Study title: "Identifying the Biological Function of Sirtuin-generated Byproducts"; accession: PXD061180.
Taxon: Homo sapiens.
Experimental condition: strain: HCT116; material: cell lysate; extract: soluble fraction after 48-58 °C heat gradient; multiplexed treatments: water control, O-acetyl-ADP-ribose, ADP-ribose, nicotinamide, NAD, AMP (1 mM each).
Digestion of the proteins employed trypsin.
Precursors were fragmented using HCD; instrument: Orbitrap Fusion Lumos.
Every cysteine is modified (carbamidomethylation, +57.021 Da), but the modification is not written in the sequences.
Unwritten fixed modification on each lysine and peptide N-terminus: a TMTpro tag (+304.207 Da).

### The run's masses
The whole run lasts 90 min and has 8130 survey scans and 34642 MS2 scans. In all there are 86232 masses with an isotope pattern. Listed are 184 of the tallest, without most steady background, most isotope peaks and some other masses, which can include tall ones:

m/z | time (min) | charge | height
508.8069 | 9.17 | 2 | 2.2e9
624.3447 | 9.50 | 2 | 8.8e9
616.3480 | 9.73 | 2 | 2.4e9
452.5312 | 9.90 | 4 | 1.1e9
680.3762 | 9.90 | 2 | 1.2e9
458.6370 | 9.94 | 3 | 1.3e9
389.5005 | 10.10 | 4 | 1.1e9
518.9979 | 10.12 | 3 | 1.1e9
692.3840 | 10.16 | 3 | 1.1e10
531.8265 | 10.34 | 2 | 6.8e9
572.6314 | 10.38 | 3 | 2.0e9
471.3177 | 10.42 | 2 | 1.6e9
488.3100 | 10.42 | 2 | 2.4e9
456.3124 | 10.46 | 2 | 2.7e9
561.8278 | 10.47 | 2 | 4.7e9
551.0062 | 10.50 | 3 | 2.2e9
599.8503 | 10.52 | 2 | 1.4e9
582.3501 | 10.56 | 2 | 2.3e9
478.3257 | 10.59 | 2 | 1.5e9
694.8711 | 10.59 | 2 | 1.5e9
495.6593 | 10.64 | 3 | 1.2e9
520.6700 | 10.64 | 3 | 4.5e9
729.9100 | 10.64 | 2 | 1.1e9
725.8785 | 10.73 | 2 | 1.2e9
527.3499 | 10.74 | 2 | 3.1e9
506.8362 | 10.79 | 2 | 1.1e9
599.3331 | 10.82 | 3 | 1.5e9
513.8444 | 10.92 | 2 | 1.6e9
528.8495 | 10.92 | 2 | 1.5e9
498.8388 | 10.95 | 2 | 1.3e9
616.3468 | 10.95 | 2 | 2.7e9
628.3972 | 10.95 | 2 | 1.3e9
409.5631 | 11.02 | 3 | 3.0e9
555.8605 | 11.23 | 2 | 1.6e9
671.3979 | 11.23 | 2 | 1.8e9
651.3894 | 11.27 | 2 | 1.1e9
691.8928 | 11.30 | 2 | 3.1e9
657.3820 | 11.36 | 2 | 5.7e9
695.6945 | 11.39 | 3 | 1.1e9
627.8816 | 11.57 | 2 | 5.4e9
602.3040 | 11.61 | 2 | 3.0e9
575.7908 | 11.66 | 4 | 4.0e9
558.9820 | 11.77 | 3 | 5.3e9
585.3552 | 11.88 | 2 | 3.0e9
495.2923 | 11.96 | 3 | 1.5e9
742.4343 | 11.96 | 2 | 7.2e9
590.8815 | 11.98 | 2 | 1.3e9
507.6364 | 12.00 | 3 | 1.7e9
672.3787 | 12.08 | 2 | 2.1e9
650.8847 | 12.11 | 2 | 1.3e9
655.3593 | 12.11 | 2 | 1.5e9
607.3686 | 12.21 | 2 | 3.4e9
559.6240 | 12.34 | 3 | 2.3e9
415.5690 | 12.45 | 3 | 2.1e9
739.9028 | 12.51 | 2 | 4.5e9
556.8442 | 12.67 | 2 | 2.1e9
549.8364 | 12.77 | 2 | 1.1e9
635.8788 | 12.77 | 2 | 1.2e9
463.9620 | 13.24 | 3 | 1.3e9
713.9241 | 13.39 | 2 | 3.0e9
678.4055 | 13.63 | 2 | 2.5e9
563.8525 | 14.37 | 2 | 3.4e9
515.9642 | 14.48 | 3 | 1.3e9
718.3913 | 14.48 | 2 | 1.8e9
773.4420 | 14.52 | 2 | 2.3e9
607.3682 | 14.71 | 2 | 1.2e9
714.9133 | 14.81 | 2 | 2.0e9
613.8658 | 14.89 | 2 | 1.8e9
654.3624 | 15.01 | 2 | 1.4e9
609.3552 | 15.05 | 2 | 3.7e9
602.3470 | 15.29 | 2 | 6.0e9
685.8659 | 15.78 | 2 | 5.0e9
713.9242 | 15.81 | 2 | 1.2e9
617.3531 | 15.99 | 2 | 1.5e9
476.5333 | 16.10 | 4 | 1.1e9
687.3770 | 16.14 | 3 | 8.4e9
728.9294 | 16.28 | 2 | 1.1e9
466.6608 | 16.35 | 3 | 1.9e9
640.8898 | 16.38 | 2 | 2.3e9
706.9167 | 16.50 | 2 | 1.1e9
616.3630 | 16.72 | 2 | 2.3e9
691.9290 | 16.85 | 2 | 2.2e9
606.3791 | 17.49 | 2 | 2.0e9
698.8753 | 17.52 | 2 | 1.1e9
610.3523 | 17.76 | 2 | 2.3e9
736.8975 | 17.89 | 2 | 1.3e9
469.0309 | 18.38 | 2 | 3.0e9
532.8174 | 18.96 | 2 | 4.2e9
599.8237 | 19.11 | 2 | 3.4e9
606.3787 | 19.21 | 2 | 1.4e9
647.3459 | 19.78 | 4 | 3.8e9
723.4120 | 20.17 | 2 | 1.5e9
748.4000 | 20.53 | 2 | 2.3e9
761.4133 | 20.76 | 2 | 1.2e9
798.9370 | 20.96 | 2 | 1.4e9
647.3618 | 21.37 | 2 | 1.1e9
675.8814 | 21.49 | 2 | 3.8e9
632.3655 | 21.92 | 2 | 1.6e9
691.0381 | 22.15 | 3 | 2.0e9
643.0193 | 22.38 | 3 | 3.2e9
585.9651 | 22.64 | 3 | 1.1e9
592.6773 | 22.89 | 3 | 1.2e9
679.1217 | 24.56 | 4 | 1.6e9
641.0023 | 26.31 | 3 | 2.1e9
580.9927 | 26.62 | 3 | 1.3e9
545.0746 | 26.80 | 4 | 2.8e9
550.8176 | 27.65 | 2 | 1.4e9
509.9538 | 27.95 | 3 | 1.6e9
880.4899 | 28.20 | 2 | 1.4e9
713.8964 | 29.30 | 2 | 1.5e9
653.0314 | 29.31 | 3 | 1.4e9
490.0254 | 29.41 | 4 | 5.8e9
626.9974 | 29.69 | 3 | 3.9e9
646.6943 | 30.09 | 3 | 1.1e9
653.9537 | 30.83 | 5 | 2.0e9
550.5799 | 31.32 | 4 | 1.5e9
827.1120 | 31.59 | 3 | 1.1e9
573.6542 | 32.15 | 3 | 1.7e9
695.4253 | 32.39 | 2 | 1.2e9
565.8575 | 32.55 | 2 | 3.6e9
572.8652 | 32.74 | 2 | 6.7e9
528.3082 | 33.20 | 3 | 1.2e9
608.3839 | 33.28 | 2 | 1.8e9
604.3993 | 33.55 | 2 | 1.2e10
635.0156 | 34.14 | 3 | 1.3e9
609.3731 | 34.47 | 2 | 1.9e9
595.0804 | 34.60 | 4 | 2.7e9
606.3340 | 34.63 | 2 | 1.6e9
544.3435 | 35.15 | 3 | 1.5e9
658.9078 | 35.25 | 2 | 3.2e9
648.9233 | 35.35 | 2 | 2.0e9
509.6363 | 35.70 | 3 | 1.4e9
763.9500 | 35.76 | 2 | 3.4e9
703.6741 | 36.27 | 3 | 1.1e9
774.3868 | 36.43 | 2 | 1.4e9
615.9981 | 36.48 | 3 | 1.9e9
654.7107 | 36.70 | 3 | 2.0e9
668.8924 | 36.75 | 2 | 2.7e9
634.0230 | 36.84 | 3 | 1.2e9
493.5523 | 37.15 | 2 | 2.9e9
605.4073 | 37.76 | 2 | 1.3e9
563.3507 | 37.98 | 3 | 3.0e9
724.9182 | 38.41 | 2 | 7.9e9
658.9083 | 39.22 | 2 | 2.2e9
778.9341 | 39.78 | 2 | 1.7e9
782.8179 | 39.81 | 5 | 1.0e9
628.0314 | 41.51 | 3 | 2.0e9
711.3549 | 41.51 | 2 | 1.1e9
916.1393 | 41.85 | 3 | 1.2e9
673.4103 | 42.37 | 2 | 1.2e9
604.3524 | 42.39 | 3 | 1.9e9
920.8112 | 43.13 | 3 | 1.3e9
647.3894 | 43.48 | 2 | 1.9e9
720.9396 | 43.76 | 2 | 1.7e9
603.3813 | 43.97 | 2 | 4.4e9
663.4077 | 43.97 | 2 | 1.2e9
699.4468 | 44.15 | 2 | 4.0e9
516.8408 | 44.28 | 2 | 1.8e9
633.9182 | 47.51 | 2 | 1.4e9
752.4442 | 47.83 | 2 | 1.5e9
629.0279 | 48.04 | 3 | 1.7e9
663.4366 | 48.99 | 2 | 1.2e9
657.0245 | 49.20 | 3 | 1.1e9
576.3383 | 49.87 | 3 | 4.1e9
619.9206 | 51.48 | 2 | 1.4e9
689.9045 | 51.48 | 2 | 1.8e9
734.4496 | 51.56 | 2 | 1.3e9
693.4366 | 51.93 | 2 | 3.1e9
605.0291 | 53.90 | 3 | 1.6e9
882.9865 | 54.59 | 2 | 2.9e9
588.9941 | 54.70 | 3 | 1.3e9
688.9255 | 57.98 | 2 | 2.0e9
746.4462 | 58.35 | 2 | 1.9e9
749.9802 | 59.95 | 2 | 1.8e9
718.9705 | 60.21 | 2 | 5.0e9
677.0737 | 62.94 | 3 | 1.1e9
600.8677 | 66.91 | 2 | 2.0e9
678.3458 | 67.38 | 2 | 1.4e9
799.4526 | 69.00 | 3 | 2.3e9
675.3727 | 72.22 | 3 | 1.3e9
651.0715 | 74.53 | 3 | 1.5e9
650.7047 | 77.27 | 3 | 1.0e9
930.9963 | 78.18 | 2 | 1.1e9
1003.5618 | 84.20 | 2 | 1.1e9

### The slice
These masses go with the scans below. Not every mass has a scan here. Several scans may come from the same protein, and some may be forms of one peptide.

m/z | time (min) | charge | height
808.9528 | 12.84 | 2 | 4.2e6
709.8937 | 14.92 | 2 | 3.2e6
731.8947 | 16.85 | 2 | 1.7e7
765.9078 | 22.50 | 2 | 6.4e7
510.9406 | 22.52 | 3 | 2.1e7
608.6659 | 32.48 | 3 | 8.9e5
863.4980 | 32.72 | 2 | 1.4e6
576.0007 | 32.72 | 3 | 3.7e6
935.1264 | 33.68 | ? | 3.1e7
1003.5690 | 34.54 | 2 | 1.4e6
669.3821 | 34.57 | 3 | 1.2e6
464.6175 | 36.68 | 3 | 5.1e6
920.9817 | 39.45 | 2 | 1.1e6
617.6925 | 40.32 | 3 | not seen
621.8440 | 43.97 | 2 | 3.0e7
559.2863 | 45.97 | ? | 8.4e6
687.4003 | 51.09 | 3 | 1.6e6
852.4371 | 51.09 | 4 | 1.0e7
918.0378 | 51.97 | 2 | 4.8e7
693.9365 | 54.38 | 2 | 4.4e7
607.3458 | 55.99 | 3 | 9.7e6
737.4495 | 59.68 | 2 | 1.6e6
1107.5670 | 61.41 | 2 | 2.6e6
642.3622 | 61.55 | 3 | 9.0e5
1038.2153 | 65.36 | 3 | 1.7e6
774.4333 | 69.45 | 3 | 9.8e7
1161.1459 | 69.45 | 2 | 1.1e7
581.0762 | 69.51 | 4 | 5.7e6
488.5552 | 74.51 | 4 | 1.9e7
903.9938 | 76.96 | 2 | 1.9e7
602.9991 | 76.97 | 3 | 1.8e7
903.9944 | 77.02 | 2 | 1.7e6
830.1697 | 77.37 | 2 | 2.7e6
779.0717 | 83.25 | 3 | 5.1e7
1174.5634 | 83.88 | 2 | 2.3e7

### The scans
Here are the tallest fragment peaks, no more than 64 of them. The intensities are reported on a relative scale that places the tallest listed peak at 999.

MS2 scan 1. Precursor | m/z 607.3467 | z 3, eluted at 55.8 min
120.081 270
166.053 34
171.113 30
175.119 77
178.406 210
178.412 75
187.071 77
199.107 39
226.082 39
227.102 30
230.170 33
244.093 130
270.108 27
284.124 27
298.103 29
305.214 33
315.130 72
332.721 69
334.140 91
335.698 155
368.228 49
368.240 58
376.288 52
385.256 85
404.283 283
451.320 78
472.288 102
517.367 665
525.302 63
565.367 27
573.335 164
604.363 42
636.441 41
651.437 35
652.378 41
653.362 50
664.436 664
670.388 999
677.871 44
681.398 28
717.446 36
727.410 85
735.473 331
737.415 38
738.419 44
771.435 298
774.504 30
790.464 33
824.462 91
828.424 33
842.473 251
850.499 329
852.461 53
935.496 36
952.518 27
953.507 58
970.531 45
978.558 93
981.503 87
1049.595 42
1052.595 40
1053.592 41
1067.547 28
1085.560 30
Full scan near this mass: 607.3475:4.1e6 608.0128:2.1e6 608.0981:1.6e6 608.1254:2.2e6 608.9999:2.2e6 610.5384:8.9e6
Ion assignments: 175.119: y1 | 385.256: y3 | 472.288: y4 | 573.335: y5 | 670.388: y6 | 335.698: y6^2 | 771.435: y7 | 842.473: y8 | 970.531: y9 | 1085.560: y10 | 404.283: b1 | 517.367: b2 | 664.436: b3 | 735.473: b4 | 850.499: b5 | 978.558: b6 | 1049.595: b7 | 368.228: y3-NH3 | 652.378: y6-H2O | 653.362: y6-NH3 | 824.462: y8-H2O | 952.518: y9-H2O | 953.507: y9-NH3 | 1067.547: y10-H2O | 376.288: a1 | 636.441: a3 | 171.113: int. TP-CO | 187.071: int. AD | 199.107: int. TP | 244.093: int. DQ | 315.130: int. ADQ | 334.140: int. FAD | 120.081: imm. F | 305.214: intact tag
Peptide: VLFADQATPTSPIR, 0.99

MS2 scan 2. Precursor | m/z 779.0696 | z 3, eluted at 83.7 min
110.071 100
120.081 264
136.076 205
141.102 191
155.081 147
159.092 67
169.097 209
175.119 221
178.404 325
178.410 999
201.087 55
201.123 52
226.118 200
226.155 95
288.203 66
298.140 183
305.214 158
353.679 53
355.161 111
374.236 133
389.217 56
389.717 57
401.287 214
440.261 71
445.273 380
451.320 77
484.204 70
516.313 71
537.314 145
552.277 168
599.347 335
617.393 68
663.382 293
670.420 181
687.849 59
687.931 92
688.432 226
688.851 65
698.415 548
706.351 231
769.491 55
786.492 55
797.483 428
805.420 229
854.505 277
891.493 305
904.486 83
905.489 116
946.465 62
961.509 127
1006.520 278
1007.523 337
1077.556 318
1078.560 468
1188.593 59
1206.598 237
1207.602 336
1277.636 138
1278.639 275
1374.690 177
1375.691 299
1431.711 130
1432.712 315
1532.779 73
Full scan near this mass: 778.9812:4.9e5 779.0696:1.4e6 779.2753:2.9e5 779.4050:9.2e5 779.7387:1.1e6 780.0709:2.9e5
Ion assignments: 175.119: y1 | 288.203: y2 | 401.287: y3 | 516.313: y4 | 663.382: y5 | 891.493: y7 | 1006.520: y8 | 1077.556: y9 | 1206.598: y10 | 1277.636: y11 | 1374.690: y12 | 687.849: y12^2 | 1431.711: y13 | 706.351: b4 | 805.420: b5 | 904.486: b6 | 961.509: b7 | 1188.593: y10-H2O | 226.118: int. GPA | 298.140: int. PAE | 355.161: int. GPAE | 484.204: int. PAEAD | 120.081: imm. F | 305.214: intact tag | 1007.523: y8 isotope | 1207.602: y10 isotope
Peptide: CAP(+15.99)GVVGPAEADIDFDIIR, 0.30; or another sequence or form, 0.70

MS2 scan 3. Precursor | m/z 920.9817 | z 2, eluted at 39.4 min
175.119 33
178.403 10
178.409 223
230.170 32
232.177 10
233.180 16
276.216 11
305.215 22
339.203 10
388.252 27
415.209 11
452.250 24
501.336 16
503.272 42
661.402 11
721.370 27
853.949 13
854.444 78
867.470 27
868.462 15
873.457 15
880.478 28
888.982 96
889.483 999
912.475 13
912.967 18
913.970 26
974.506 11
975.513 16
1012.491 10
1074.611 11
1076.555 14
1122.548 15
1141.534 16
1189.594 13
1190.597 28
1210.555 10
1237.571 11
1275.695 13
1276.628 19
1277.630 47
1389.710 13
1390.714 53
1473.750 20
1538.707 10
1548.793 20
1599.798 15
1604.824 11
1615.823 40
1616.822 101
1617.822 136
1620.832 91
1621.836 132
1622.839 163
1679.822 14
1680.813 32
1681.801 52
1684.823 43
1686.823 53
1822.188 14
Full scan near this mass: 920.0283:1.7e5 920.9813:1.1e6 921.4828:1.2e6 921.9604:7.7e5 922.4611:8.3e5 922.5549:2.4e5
Ion assignments: 175.119: y1 | 503.272: y4 | 873.457: y8 | 974.506: y9 | 1189.594: y11 | 1276.628: y12 | 1389.710: y13 | 452.250: b1 | 415.209: y3-NH3 | 501.336: b2-CH4SO | 1074.611: b8-CH4SO | 888.982: p-CH4SO^2 | 912.475: p-NH3^2 | 305.215: intact tag
Peptide: M(+15.99)LSNTTAVAEAWAR, 0.90

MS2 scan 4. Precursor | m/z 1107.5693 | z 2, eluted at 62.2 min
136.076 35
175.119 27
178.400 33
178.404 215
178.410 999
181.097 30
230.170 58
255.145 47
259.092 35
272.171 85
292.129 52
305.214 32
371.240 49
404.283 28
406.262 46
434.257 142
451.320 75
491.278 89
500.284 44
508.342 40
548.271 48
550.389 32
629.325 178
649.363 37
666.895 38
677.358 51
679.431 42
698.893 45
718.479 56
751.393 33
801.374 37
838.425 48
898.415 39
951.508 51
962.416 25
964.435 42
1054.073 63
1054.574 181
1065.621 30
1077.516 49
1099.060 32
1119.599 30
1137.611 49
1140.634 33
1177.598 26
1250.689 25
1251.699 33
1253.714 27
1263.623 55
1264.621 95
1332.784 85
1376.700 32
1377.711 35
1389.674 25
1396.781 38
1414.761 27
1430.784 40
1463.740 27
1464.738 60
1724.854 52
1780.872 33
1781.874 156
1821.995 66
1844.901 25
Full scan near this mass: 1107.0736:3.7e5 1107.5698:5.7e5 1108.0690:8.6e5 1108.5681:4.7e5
Ion assignments: 175.119: y1 | 272.171: y2 | 371.240: y3 | 500.284: y4 | 629.325: y5 | 801.374: y7 | 964.435: y8 | 1077.516: y9 | 1263.623: y11 | 1376.700: y12 | 1463.740: y13 | 1780.872: y16 | 434.257: b1 | 491.278: b2 | 751.393: b4 | 838.425: b5 | 951.508: b6 | 1137.611: b8 | 1250.689: b9 | 255.145: y2-NH3 | 1119.599: b8-H2O | 406.262: a1 | 1099.060: p-NH3^2 | 548.271: int. PYSIS | 136.076: imm. Y | 305.214: intact tag | 1251.699: b9 isotope | 1377.711: y12 isotope
Peptide: EGPYSISVLYGDEEVPR, 0.99

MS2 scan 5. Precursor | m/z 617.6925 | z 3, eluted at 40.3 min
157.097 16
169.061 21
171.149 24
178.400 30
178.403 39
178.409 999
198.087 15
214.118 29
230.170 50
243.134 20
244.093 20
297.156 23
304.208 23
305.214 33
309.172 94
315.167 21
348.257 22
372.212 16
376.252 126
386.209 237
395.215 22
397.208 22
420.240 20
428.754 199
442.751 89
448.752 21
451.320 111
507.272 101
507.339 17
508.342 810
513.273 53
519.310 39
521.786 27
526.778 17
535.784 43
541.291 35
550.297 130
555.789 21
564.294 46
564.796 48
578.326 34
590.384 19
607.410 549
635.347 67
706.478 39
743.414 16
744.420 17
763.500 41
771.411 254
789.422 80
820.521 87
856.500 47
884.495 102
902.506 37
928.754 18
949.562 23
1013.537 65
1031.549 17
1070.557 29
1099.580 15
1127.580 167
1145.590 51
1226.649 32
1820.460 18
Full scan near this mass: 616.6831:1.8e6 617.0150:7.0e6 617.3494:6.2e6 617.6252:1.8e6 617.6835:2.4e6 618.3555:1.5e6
Ion assignments: 451.320: y1 | 508.342: y2 | 607.410: y3 | 304.208: y3^2 | 706.478: y4 | 763.500: y5 | 820.521: y6 | 949.562: y7 | 376.252: b1 | 578.326: b2 | 635.347: b3 | 789.422: b5 | 902.506: b6 | 1031.549: b7 | 1145.590: b9 | 590.384: y3-NH3 | 771.411: b5-H2O | 884.495: b6-H2O | 1013.537: b7-H2O | 1070.557: b8-H2O | 1127.580: b9-H2O | 1226.649: b10-H2O | 348.257: a1 | 157.097: int. GV | 214.118: int. GGV | 243.134: int. LE | 244.093: int. EGG | 397.208: int. PGLE | 305.214: intact tag
Peptide: AW(+15.99)GPGLEGGVVGK, 0.90

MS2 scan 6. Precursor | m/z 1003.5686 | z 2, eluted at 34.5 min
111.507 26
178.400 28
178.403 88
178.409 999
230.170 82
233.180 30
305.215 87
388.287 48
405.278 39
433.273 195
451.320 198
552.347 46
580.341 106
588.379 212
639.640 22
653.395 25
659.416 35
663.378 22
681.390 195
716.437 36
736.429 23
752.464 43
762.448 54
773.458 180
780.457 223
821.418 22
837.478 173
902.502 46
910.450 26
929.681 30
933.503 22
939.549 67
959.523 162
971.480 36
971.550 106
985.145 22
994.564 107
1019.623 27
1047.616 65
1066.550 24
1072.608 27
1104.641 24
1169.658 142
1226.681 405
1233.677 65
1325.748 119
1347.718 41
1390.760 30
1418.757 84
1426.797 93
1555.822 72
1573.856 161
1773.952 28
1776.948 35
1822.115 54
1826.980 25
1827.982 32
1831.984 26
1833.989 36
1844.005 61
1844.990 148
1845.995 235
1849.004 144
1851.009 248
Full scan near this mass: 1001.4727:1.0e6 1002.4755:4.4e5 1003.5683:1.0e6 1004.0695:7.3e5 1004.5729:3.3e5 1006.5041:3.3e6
Ion assignments: 451.320: y1 | 588.379: y2 | 659.416: y3 | 716.437: y4 | 773.458: y5 | 902.502: y6 | 959.523: y7 | 1072.608: y8 | 1169.658: y9 | 1226.681: y10 | 1325.748: y11 | 663.378: y11^2 | 1426.797: y12 | 1573.856: y13 | 433.273: b1 | 580.341: b2 | 681.390: b3 | 780.457: b4 | 837.478: b5 | 1047.616: b7 | 1104.641: b8 | 1233.677: b9 | 1347.718: b11 | 1418.757: b12 | 1555.822: b13 | 762.448: b4-H2O | 405.278: a1 | 552.347: a2 | 653.395: a3 | 752.464: a4 | 1019.623: a7 | 1390.760: a12 | 994.564: p-H2O^2 | 305.215: intact tag
Peptide: QFTVGPLGEGGAHK, 0.99

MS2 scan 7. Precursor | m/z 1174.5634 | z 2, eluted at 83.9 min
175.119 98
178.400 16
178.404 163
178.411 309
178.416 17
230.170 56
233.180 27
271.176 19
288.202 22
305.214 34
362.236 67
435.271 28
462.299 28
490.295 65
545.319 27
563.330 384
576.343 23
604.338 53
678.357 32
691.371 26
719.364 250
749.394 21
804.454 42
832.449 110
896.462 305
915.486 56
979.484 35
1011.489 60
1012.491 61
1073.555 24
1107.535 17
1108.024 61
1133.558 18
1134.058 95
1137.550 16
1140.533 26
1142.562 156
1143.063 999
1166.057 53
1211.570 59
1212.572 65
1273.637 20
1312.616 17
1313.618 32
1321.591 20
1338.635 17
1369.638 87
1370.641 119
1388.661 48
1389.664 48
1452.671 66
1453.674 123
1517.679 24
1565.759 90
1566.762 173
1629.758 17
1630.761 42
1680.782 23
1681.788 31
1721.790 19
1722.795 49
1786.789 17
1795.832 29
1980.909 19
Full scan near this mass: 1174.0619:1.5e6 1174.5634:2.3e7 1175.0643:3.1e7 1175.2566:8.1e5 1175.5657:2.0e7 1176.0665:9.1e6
Ion assignments: 175.119: y1 | 288.202: y2 | 435.271: y3 | 563.330: y4 | 678.357: y5 | 749.394: y6 | 896.462: y7 | 1011.489: y8 | 1140.533: y9 | 1211.570: y10 | 1312.616: y11 | 1369.638: y12 | 1629.758: y14 | 362.236: b1 | 490.295: b2 | 604.338: b3 | 719.364: b4 | 832.449: b5 | 979.484: b6 | 1137.550: b8 | 1452.671: b11 | 271.176: y2-NH3 | 545.319: y4-H2O | 1565.759: y14-CH4SO | 1680.782: y15-CH4SO | 915.486: b6-CH4SO | 1073.555: b8-CH4SO | 1273.637: b10-CH4SO | 1388.661: b11-CH4SO | 1721.790: b14-CH4SO | 462.299: a2 | 576.343: a3 | 691.371: a4 | 804.454: a5 | 1142.562: p-CH4SO^2 | 1166.057: p-NH3^2 | 305.214: intact tag | 1012.491: y8 isotope | 1212.572: y10 isotope | 1370.641: y12 isotope | 1389.664: b11-CH4SO isotope | 1681.788: y15-CH4SO isotope
Peptide: GQNDLM(+15.99)GTAEDFADQFLR, 0.99

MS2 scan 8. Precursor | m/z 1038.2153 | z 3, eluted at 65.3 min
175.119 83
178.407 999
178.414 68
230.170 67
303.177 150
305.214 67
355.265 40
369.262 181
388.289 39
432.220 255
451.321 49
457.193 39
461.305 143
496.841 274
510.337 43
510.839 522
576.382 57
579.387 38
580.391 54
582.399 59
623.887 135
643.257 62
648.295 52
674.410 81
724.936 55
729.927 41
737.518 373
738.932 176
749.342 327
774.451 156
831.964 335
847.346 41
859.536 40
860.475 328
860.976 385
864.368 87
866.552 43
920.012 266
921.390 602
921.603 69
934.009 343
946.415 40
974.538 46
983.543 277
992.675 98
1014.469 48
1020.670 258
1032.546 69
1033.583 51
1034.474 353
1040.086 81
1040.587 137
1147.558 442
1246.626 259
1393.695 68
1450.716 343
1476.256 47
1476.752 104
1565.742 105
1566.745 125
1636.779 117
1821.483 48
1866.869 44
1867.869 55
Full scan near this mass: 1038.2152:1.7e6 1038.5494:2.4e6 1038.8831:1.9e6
Ion assignments: 175.119: y1 | 303.177: y2 | 432.220: y3 | 648.295: y5 | 749.342: y6 | 864.368: y7 | 921.390: y8 | 1034.474: y9 | 1147.558: y10 | 1246.626: y11 | 1393.695: y12 | 1450.716: y13 | 1565.742: y14 | 1636.779: y15 | 1866.869: y17 | 737.518: b1 | 369.262: b1^2 | 921.603: b3 | 461.305: b3^2 | 1020.670: b4 | 510.839: b4^2 | 623.887: b6^2 | 674.410: b7^2 | 738.932: b8^2 | 774.451: b9^2 | 831.964: b10^2 | 860.475: b11^2 | 934.009: b12^2 | 983.543: b13^2 | 1040.086: b14^2 | 847.346: y7-NH3 | 729.927: b8-H2O^2 | 974.538: b13-H2O^2 | 992.675: a4 | 1032.546: p-NH3^3 | 457.193: int. PETE | 643.257: int. PETEAD | 305.214: intact tag | 860.976: b11^2 isotope | 1040.587: b14^2 isotope | 1566.745: y14 isotope | 1867.869: y17 isotope
Peptide: KPSVPETEADGFVLLGDTTDEQR, 0.99

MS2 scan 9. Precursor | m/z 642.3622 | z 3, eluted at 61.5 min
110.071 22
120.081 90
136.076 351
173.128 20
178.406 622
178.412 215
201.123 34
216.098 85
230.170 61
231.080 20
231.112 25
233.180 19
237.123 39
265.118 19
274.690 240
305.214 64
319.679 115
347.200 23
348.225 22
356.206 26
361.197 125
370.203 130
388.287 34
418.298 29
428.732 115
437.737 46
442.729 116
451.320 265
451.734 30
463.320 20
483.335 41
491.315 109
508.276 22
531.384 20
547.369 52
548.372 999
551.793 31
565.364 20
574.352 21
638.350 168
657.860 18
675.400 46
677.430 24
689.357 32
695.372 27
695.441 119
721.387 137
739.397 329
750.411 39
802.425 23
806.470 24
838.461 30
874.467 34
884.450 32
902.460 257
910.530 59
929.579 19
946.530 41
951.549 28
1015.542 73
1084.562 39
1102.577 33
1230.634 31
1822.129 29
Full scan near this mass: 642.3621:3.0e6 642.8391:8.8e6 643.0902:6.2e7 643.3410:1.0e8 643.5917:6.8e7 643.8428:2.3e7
Ion assignments: 451.320: y1 | 548.372: y2 | 274.690: y2^2 | 695.441: y3 | 348.225: y3^2 | 910.530: y5 | 491.315: b2 | 638.350: b3 | 739.397: b4 | 902.460: b5 | 1015.542: b6 | 1102.577: b7 | 1230.634: b8 | 677.430: y3-H2O | 806.470: y4-NH3 | 574.352: b3-CH4SO | 675.400: b4-CH4SO | 721.387: b4-H2O | 838.461: b5-CH4SO | 884.450: b5-H2O | 951.549: b6-CH4SO | 1084.562: b7-H2O | 463.320: a2 | 874.467: a5 | 173.128: int. LS-CO | 201.123: int. LS | 216.098: int. SQ | 237.123: int. TY-CO | 265.118: int. TY | 120.081: imm. F | 136.076: imm. Y | 305.214: intact tag
Peptide: SVM(+15.99)TYLSQFPK, 0.99

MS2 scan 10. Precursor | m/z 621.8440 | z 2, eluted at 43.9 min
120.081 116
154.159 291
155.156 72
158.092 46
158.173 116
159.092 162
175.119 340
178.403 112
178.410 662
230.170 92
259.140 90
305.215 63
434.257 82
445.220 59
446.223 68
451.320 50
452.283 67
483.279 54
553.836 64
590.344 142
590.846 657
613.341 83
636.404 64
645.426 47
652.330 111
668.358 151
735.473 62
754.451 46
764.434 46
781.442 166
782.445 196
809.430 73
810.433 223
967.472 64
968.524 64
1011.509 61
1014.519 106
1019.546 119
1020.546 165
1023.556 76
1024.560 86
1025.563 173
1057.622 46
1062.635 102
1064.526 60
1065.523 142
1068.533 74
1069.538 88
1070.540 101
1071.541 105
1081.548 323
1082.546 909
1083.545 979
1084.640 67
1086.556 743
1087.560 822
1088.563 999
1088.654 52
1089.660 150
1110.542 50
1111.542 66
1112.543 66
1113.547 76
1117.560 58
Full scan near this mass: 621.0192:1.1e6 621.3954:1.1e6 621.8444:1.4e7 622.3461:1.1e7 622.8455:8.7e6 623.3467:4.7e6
Ion assignments: nothing assigned
Peptide: no peptide assigned

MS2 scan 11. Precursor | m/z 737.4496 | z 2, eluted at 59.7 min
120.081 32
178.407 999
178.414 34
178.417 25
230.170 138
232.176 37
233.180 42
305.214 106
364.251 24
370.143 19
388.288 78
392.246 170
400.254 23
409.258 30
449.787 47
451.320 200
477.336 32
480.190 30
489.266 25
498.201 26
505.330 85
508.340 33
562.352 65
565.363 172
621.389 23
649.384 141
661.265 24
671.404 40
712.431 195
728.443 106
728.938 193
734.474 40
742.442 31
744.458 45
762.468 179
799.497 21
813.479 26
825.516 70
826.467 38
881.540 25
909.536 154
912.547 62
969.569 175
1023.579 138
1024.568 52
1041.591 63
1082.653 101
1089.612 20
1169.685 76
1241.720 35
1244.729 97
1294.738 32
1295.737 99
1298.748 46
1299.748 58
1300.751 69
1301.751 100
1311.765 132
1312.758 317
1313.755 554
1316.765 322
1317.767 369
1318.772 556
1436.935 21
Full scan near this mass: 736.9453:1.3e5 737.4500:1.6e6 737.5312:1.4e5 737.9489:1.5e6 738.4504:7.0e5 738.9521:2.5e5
Ion assignments: 451.320: y1 | 565.363: y2 | 712.431: y3 | 825.516: y4 | 912.547: y5 | 969.569: y6 | 1082.653: y7 | 392.246: b1 | 505.330: b2 | 562.352: b3 | 649.384: b4 | 762.468: b5 | 909.536: b6 | 1023.579: b7 | 744.458: b5-H2O | 364.251: a1 | 477.336: a2 | 621.389: a4 | 734.474: a5 | 881.540: a6 | 728.443: p-H2O^2 | 728.938: p-NH3^2 | 120.081: imm. F | 305.214: intact tag
Peptide: SLGSLFNK, 0.99

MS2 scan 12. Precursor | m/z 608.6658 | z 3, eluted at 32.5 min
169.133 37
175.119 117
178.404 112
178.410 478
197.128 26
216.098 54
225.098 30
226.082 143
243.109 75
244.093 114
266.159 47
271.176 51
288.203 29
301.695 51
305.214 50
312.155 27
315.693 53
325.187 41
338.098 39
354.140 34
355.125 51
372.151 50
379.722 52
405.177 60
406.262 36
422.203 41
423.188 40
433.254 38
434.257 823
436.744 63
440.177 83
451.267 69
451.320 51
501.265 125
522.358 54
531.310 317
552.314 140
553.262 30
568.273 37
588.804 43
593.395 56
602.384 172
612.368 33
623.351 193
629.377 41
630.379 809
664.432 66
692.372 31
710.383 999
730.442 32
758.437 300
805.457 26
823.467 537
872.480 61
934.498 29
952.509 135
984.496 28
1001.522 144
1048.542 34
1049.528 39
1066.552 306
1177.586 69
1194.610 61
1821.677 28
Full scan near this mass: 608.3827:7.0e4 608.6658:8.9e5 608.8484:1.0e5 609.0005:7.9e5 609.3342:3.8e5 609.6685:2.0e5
Ion assignments: 175.119: y1 | 288.203: y2 | 451.267: y3 | 552.314: y4 | 623.351: y5 | 710.383: y6 | 823.467: y7 | 952.509: y8 | 1066.552: y9 | 1194.610: y10 | 434.257: b1 | 531.310: b2 | 630.379: b3 | 758.437: b4 | 872.480: b5 | 1001.522: b6 | 271.176: y2-NH3 | 433.254: y3-H2O | 692.372: y6-H2O | 805.457: y7-H2O | 934.498: y8-H2O | 1048.542: y9-H2O | 1049.528: y9-NH3 | 1177.586: y10-NH3 | 588.804: y10-H2O^2 | 612.368: b3-H2O | 984.496: b6-NH3 | 406.262: a1 | 602.384: a3 | 730.442: a4 | 169.133: int. PV-CO | 197.128: int. PV | 216.098: int. NE-CO | 226.082: int. NE-H2O | 243.109: int. QN | 244.093: int. NE | 325.187: int. PVQ | 354.140: int. QNE-H2O | 372.151: int. QNE | 423.188: int. SATY | 568.273: int. PVQNE | 305.214: intact tag
Peptide: EPVQNEISATYIR, 0.99

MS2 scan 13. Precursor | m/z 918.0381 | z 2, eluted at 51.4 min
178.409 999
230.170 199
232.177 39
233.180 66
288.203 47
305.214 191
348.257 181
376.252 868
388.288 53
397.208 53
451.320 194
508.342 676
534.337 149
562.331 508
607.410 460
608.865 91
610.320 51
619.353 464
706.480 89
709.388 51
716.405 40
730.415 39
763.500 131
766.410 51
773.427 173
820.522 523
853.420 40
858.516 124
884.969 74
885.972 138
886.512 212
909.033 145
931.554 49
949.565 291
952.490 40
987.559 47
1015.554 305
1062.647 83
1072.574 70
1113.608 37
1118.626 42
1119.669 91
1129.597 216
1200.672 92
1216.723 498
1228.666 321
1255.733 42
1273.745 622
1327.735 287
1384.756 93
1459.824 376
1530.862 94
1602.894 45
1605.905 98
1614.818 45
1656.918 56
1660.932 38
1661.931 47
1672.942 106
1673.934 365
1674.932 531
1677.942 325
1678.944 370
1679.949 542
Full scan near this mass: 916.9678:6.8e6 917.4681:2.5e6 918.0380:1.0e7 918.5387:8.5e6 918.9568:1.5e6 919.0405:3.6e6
Against scan 5, the neutral mass is about 15.99 Da lighter. The peaks in common include scan 5's b1, y1, y2, y3, y4, y5, y6 and y7. Moved by the same mass: scan 5's b2 to 562.331, b3 to 619.353, b5 to 773.427, b6 to 886.512, b7 to 1015.554.
Ion assignments: 451.320: y1 | 508.342: y2 | 607.410: y3 | 706.480: y4 | 763.500: y5 | 820.522: y6 | 949.565: y7 | 1062.647: y8 | 1119.669: y9 | 1216.723: y10 | 608.865: y10^2 | 1273.745: y11 | 1459.824: y12 | 730.415: y12^2 | 376.252: b1 | 562.331: b2 | 619.353: b3 | 716.405: b4 | 773.427: b5 | 886.512: b6 | 1015.554: b7 | 1072.574: b8 | 1129.597: b9 | 1228.666: b10 | 1327.735: b11 | 1384.756: b12 | 931.554: y7-H2O | 1255.733: y11-H2O | 348.257: a1 | 534.337: a2 | 858.516: a6 | 987.559: a7 | 1200.672: a10 | 909.033: p-H2O^2 | 397.208: int. PGLE | 305.214: intact tag
Peptide: AWGPGLEGGVVGK, 0.99

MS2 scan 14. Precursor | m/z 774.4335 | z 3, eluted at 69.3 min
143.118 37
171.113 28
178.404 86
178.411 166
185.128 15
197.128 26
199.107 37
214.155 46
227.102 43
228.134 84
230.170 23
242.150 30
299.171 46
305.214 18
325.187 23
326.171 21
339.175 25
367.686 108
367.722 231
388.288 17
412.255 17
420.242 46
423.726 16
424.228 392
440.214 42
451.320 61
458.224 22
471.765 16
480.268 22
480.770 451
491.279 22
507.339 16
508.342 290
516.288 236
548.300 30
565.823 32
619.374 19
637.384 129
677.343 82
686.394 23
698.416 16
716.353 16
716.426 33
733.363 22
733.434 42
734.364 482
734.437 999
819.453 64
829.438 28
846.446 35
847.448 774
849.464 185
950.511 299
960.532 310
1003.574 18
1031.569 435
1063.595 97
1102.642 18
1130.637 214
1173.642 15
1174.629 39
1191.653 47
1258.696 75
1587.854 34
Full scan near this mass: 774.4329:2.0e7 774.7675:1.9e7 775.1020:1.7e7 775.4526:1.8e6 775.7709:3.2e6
Ion assignments: 451.320: y1 | 508.342: y2 | 637.384: y3 | 734.437: y4 | 367.722: y4^2 | 849.464: y5 | 950.511: y6 | 1063.595: y7 | 1191.653: y8 | 420.242: b1 | 491.279: b2 | 548.300: b3 | 677.343: b4 | 734.364: b5 | 847.448: b6 | 960.532: b7 | 1031.569: b8 | 1130.637: b9 | 1258.696: b10 | 1587.854: b13 | 619.374: y3-H2O | 716.426: y4-H2O | 1173.642: y8-H2O | 1174.629: y8-NH3 | 716.353: b5-H2O | 829.438: b6-H2O | 819.453: a6 | 1003.574: a8 | 1102.642: a9 | 143.118: int. GL-CO | 171.113: int. GL | 185.128: int. LA | 199.107: int. PE-CO | 214.155: int. QI-CO | 227.102: int. PE | 228.134: int. VQ | 242.150: int. QI | 299.171: int. AVQ | 412.255: int. LAVQ | 458.224: int. QITD | 305.214: intact tag
Peptide: DAGEGLLAVQITDPEGK, 0.99

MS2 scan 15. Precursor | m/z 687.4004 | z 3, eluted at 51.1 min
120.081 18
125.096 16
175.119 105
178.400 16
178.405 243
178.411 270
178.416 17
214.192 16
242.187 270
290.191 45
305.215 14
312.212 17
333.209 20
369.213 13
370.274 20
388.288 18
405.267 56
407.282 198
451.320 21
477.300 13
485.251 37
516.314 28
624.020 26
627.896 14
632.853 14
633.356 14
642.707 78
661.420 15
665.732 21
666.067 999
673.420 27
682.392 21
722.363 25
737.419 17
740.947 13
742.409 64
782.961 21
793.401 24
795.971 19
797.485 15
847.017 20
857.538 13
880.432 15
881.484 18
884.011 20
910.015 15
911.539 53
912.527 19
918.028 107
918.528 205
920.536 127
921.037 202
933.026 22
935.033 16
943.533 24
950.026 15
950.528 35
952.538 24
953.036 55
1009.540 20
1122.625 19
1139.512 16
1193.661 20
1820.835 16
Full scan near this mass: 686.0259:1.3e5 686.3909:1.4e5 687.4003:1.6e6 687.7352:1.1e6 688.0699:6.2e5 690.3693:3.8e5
Ion assignments: 175.119: y1 | 516.314: y4 | 742.409: y6 | 477.300: b2 | 737.419: b4 | 943.533: b14^2 | 881.484: y7-NH3 | 1009.540: y8-NH3 | 1122.625: y9-NH3 | 1193.661: y10-NH3 | 673.420: b4-CH4SO | 857.538: b6-CH4SO | 935.033: b14-NH3^2 | 666.067: p-CH4SO^3 | 305.215: intact tag
Peptide: TAM(+15.99)LLALQRPELVER, 0.90

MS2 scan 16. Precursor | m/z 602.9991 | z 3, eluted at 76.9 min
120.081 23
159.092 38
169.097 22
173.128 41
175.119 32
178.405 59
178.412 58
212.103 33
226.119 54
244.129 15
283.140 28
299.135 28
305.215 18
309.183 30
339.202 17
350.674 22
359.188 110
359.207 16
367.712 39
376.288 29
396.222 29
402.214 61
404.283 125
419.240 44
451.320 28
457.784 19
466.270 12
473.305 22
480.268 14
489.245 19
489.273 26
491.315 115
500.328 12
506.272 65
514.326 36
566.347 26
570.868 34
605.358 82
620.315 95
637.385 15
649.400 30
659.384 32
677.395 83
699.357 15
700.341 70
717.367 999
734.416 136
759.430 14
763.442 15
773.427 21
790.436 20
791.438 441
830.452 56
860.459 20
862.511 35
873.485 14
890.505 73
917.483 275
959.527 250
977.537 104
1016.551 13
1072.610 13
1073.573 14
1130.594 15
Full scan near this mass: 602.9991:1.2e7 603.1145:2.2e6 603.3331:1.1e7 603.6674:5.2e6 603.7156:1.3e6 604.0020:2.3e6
Ion assignments: 175.119: y1 | 419.240: y3 | 506.272: y4 | 620.315: y5 | 717.367: y6 | 359.188: y6^2 | 830.452: y7 | 917.483: y8 | 1016.551: y9 | 1073.573: y10 | 1130.594: y11 | 404.283: b1 | 491.315: b2 | 677.395: b3 | 734.416: b4 | 791.438: b5 | 890.505: b6 | 977.537: b7 | 402.214: y3-NH3 | 489.245: y4-NH3 | 699.357: y6-H2O | 700.341: y6-NH3 | 350.674: y6-NH3^2 | 473.305: b2-H2O | 659.384: b3-H2O | 773.427: b5-H2O | 959.527: b7-H2O | 1072.610: b8-H2O | 376.288: a1 | 649.400: a3 | 763.442: a5 | 862.511: a6 | 212.103: int. PN | 226.119: int. GVS-H2O | 244.129: int. GVS | 299.135: int. PNS | 120.081: imm. F | 159.092: imm. W | 305.215: intact tag
Peptide: VSWGGVSIPNSPFR, 0.99

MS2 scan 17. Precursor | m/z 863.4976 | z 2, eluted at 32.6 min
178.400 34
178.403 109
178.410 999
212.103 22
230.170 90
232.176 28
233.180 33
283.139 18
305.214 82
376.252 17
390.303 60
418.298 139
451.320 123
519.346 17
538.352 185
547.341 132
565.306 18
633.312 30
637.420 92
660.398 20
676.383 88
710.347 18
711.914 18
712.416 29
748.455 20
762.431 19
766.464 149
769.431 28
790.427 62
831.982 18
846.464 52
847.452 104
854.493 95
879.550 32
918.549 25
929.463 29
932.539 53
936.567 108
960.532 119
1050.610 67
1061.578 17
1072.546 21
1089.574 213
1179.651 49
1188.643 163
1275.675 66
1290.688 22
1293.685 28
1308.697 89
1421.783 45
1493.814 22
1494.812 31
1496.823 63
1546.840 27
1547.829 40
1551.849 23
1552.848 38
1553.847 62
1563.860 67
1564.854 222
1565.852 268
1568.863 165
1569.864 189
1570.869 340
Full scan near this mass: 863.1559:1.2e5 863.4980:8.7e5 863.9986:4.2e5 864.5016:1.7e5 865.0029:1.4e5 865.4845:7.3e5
Ion assignments: 451.320: y1 | 538.352: y2 | 637.420: y3 | 766.464: y4 | 879.550: y5 | 936.567: y6 | 1050.610: y7 | 1179.651: y8 | 1308.697: y9 | 418.298: b1 | 547.341: b2 | 676.383: b3 | 790.427: b4 | 847.452: b5 | 960.532: b6 | 1089.574: b7 | 1188.643: b8 | 1275.675: b9 | 748.455: y4-H2O | 918.549: y6-H2O | 1290.688: y9-H2O | 1072.546: b7-NH3 | 390.303: a1 | 519.346: a2 | 762.431: a4 | 932.539: a6 | 1061.578: a7 | 854.493: p-H2O^2 | 305.214: intact tag
Peptide: LEENGIEVSK, 0.99

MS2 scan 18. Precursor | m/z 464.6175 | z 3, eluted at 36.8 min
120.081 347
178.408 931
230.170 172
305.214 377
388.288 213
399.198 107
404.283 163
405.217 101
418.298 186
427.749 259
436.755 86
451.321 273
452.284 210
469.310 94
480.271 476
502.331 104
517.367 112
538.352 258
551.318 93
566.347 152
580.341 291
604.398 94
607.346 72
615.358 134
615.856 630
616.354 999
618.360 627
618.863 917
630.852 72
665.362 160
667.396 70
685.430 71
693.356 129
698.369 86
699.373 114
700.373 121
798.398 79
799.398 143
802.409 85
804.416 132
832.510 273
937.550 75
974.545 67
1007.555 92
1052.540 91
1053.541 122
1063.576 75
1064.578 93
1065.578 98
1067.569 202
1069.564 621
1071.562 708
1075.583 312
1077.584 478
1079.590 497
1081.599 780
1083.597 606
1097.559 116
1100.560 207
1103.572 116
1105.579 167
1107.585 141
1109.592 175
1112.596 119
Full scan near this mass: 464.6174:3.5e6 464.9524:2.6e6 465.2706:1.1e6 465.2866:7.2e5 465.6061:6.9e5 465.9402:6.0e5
Ion assignments: 451.321: y1 | 538.352: y2 | 974.545: y6 | 418.298: b1 | 517.367: b2 | 604.398: b3 | 305.214: intact tag
Peptide: LVSIDSK with a sodium ion in place of a proton (+21.982 Da) (unlocalised), 0.40; or another sequence or form, 0.60

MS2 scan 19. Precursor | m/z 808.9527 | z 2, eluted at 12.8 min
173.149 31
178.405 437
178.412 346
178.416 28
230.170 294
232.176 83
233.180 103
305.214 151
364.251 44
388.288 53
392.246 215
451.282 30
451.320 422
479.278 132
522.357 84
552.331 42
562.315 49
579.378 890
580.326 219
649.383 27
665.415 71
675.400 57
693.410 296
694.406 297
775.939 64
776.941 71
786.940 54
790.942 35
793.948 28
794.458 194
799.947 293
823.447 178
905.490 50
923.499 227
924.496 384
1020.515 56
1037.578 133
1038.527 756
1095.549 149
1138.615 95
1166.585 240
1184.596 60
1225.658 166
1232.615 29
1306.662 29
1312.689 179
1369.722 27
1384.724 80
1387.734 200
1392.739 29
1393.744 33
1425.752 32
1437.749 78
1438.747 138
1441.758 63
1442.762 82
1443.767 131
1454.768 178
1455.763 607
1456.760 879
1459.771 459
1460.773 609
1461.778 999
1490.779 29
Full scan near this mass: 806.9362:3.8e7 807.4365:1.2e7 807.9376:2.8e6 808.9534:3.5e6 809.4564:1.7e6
Ion assignments: 451.320: y1 | 522.357: y2 | 579.378: y3 | 694.406: y4 | 823.447: y5 | 924.496: y6 | 1037.578: y7 | 1225.658: y9 | 392.246: b1 | 479.278: b2 | 580.326: b3 | 693.410: b4 | 794.458: b5 | 923.499: b6 | 1038.527: b7 | 1095.549: b8 | 1166.585: b9 | 562.315: b3-H2O | 675.400: b4-H2O | 905.490: b6-H2O | 1020.515: b7-H2O | 364.251: a1 | 451.282: a2 | 552.331: a3 | 665.415: a4 | 799.947: p-H2O^2 | 305.214: intact tag
Peptide: SSTLTEDGAK, 0.99

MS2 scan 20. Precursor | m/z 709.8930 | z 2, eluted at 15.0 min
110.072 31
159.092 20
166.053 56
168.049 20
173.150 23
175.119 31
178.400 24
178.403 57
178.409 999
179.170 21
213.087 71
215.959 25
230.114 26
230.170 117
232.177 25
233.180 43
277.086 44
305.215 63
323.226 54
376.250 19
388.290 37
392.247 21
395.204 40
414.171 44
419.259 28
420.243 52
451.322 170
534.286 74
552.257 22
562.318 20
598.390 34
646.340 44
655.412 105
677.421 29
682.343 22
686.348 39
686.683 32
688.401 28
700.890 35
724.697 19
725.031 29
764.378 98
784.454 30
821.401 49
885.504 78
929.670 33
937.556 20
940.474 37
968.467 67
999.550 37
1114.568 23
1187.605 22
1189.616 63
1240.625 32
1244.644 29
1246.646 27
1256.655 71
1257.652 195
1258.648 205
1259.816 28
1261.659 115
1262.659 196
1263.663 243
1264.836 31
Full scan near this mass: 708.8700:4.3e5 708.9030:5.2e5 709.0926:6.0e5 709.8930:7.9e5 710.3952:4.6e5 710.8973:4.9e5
Ion assignments: 451.322: y1 | 598.390: y2 | 655.412: y3 | 784.454: y4 | 885.504: y5 | 419.259: b1 | 534.286: b2 | 764.378: b4 | 821.401: b5 | 968.467: b6 | 940.474: a6 | 700.890: p-H2O^2 | 305.215: intact tag
Peptide: NDTEGFK, 0.99

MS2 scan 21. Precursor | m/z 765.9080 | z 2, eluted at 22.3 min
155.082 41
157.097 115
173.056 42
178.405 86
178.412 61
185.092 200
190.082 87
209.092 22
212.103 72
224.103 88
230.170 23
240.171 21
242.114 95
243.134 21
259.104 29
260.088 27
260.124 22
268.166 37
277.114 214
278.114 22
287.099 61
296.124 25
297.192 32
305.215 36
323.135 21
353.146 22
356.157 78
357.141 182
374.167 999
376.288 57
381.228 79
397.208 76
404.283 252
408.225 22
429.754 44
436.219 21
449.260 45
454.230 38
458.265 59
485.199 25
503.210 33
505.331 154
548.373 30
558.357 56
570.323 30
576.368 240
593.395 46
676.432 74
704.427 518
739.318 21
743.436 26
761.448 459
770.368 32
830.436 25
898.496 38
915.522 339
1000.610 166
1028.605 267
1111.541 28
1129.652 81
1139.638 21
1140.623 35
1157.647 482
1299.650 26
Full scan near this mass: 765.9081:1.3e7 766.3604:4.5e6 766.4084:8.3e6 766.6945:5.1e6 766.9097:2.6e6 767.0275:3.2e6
Ion assignments: 190.082: y2 | 277.114: y3 | 374.167: y4 | 503.210: y5 | 770.368: y8 | 404.283: b1 | 505.331: b2 | 576.368: b3 | 704.427: b4 | 761.448: b5 | 915.522: b7 | 1028.605: b8 | 1157.647: b9 | 173.056: y2-NH3 | 259.104: y3-H2O | 260.088: y3-NH3 | 356.157: y4-H2O | 357.141: y4-NH3 | 485.199: y5-H2O | 558.357: b3-H2O | 743.436: b5-H2O | 898.496: b7-NH3 | 1139.638: b9-H2O | 1140.623: b9-NH3 | 376.288: a1 | 548.373: a3 | 676.432: a4 | 1000.610: a8 | 1129.652: a9 | 155.082: int. GP | 157.097: int. PS-CO | 185.092: int. PS | 212.103: int. GPG | 224.103: int. PSG-H2O | 242.114: int. PSG | 243.134: int. LE | 268.166: int. PGL | 397.208: int. PGLE | 305.215: intact tag
Peptide: VTAQGPGLEPSGN, 0.99

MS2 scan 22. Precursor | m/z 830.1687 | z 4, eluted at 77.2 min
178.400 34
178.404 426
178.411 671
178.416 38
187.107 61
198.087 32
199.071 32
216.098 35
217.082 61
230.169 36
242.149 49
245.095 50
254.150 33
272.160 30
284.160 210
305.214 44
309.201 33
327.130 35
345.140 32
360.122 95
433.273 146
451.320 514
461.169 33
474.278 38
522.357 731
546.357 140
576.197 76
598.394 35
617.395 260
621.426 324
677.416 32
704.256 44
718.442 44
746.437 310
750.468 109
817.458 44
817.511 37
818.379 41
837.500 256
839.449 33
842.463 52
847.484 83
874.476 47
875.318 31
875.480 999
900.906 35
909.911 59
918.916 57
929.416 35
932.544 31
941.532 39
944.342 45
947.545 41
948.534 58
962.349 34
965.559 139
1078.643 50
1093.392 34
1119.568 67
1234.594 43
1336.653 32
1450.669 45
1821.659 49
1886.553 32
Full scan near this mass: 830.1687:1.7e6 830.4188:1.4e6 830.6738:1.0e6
Ion assignments: nothing assigned
Peptide: no peptide assigned
Seems to contain ions of: QLAEEPM(+15.99)DTDQGNSMLSAIQSEVAK/4 at m/z 829.92, with 451.320: y1 | 522.357: y2 | 546.357: b2 | 617.395: b3 | 621.426: y3 | 746.437: b4 | 750.468: y4 | 837.500: y5 | 875.480: b5 | 965.559: y6 | 1078.643: y7 | 1119.568: b7 | 1234.594: b8 | 1450.669: b10

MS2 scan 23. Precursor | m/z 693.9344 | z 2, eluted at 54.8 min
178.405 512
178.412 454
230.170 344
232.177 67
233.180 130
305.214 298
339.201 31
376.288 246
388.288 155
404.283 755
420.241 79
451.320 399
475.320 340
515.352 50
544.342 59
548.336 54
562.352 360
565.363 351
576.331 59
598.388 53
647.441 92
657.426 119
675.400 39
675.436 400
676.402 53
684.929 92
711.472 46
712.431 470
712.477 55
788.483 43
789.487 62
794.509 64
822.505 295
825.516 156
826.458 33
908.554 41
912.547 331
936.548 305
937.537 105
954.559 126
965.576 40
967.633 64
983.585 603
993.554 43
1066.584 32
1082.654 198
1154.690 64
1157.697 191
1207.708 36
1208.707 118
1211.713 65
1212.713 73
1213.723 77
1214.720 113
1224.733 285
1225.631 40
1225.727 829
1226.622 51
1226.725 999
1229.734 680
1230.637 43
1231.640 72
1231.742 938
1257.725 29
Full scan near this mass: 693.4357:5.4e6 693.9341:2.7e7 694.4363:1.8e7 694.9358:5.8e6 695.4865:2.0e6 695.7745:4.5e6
Ion assignments: 451.320: y1 | 565.363: y2 | 712.431: y3 | 825.516: y4 | 912.547: y5 | 475.320: b2 | 562.352: b3 | 675.436: b4 | 822.505: b5 | 936.548: b6 | 548.336: y2-NH3 | 544.342: b3-H2O | 657.426: b4-H2O | 647.441: a4 | 794.509: a5 | 908.554: a6 | 684.929: p-H2O^2 | 305.214: intact tag
Peptide: AVSIFNK, 0.70; or another sequence or form, 0.30

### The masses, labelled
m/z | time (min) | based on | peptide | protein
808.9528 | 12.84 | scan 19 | SSTLTEDGAK | ARID1A
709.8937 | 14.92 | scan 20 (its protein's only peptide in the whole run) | NDTEGFK | BRCA1 (rests on one peptide)
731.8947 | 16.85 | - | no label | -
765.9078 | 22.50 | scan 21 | VTAQGPGLEPSGN | FLNA
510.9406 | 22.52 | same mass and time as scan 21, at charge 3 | VTAQGPGLEPSGN | FLNA
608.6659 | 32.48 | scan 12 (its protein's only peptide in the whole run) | EPVQNEISATYIR | NMNAT3 (rests on one peptide)
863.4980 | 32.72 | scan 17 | LEENGIEVSK | FAM118A
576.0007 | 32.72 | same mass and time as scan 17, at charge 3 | LEENGIEVSK | FAM118A
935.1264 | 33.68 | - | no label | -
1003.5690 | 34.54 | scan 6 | QFTVGPLGEGGAHK | FLNA (or a close relative)
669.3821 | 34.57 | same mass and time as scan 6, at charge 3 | QFTVGPLGEGGAHK | FLNA (or a close relative)
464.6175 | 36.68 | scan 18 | LVSIDSK, carrying a sodium ion in place of a proton (+21.982 Da) at an undetermined site (only a guess) | FLNA (or a close relative), if the peptide is right
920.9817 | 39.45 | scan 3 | M(+15.99)LSNTTAVAEAWAR | TUBA1C
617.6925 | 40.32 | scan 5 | AW(+15.99)GPGLEGGVVGK | FLNA
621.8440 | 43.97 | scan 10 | no label | -
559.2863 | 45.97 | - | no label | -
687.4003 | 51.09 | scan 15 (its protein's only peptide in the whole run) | TAM(+15.99)LLALQRPELVER | ABHD11 (rests on one peptide)
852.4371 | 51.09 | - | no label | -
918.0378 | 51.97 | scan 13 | AWGPGLEGGVVGK | FLNA
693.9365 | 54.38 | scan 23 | AVSIFNK (uncertain) | -
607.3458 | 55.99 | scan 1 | VLFADQATPTSPIR | FLNA
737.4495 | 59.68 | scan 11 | SLGSLFNK | ARMCX3
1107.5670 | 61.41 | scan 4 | EGPYSISVLYGDEEVPR | FLNA
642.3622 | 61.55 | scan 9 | SVM(+15.99)TYLSQFPK | FLNA (or a close relative)
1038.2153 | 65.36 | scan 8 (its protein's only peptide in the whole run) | KPSVPETEADGFVLLGDTTDEQR | UMAD1 (rests on one peptide)
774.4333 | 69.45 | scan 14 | DAGEGLLAVQITDPEGK | FLNA
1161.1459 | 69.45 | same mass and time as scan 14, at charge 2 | DAGEGLLAVQITDPEGK | FLNA
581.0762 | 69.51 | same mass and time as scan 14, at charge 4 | DAGEGLLAVQITDPEGK | FLNA
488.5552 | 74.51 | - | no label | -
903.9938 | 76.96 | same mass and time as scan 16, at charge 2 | VSWGGVSIPNSPFR | FLNA
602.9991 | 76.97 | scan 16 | VSWGGVSIPNSPFR | FLNA
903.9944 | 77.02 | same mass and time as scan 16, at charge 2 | VSWGGVSIPNSPFR | FLNA
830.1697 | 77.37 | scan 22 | no label | -
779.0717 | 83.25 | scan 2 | CAP(+15.99)GVVGPAEADIDFDIIR (only a guess) | FLNA, if the peptide is right
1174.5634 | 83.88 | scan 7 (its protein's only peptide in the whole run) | GQNDLM(+15.99)GTAEDFADQFLR | SURF4 (rests on one peptide)

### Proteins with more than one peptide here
- Scans 1, 4, 5, 6, 9, 13, 14, 16 and 21: 8 peptides of Filamin-A (FLNA, P21333). These scans cover residues 256-266, 384-396, 581-593, 747-760, 850-863, 1516-1532, 1574-1590 and 2227-2240 of its 2647 residues. 2 of the peptides could also come from a close relative. Scans 2 and 18 may belong here too.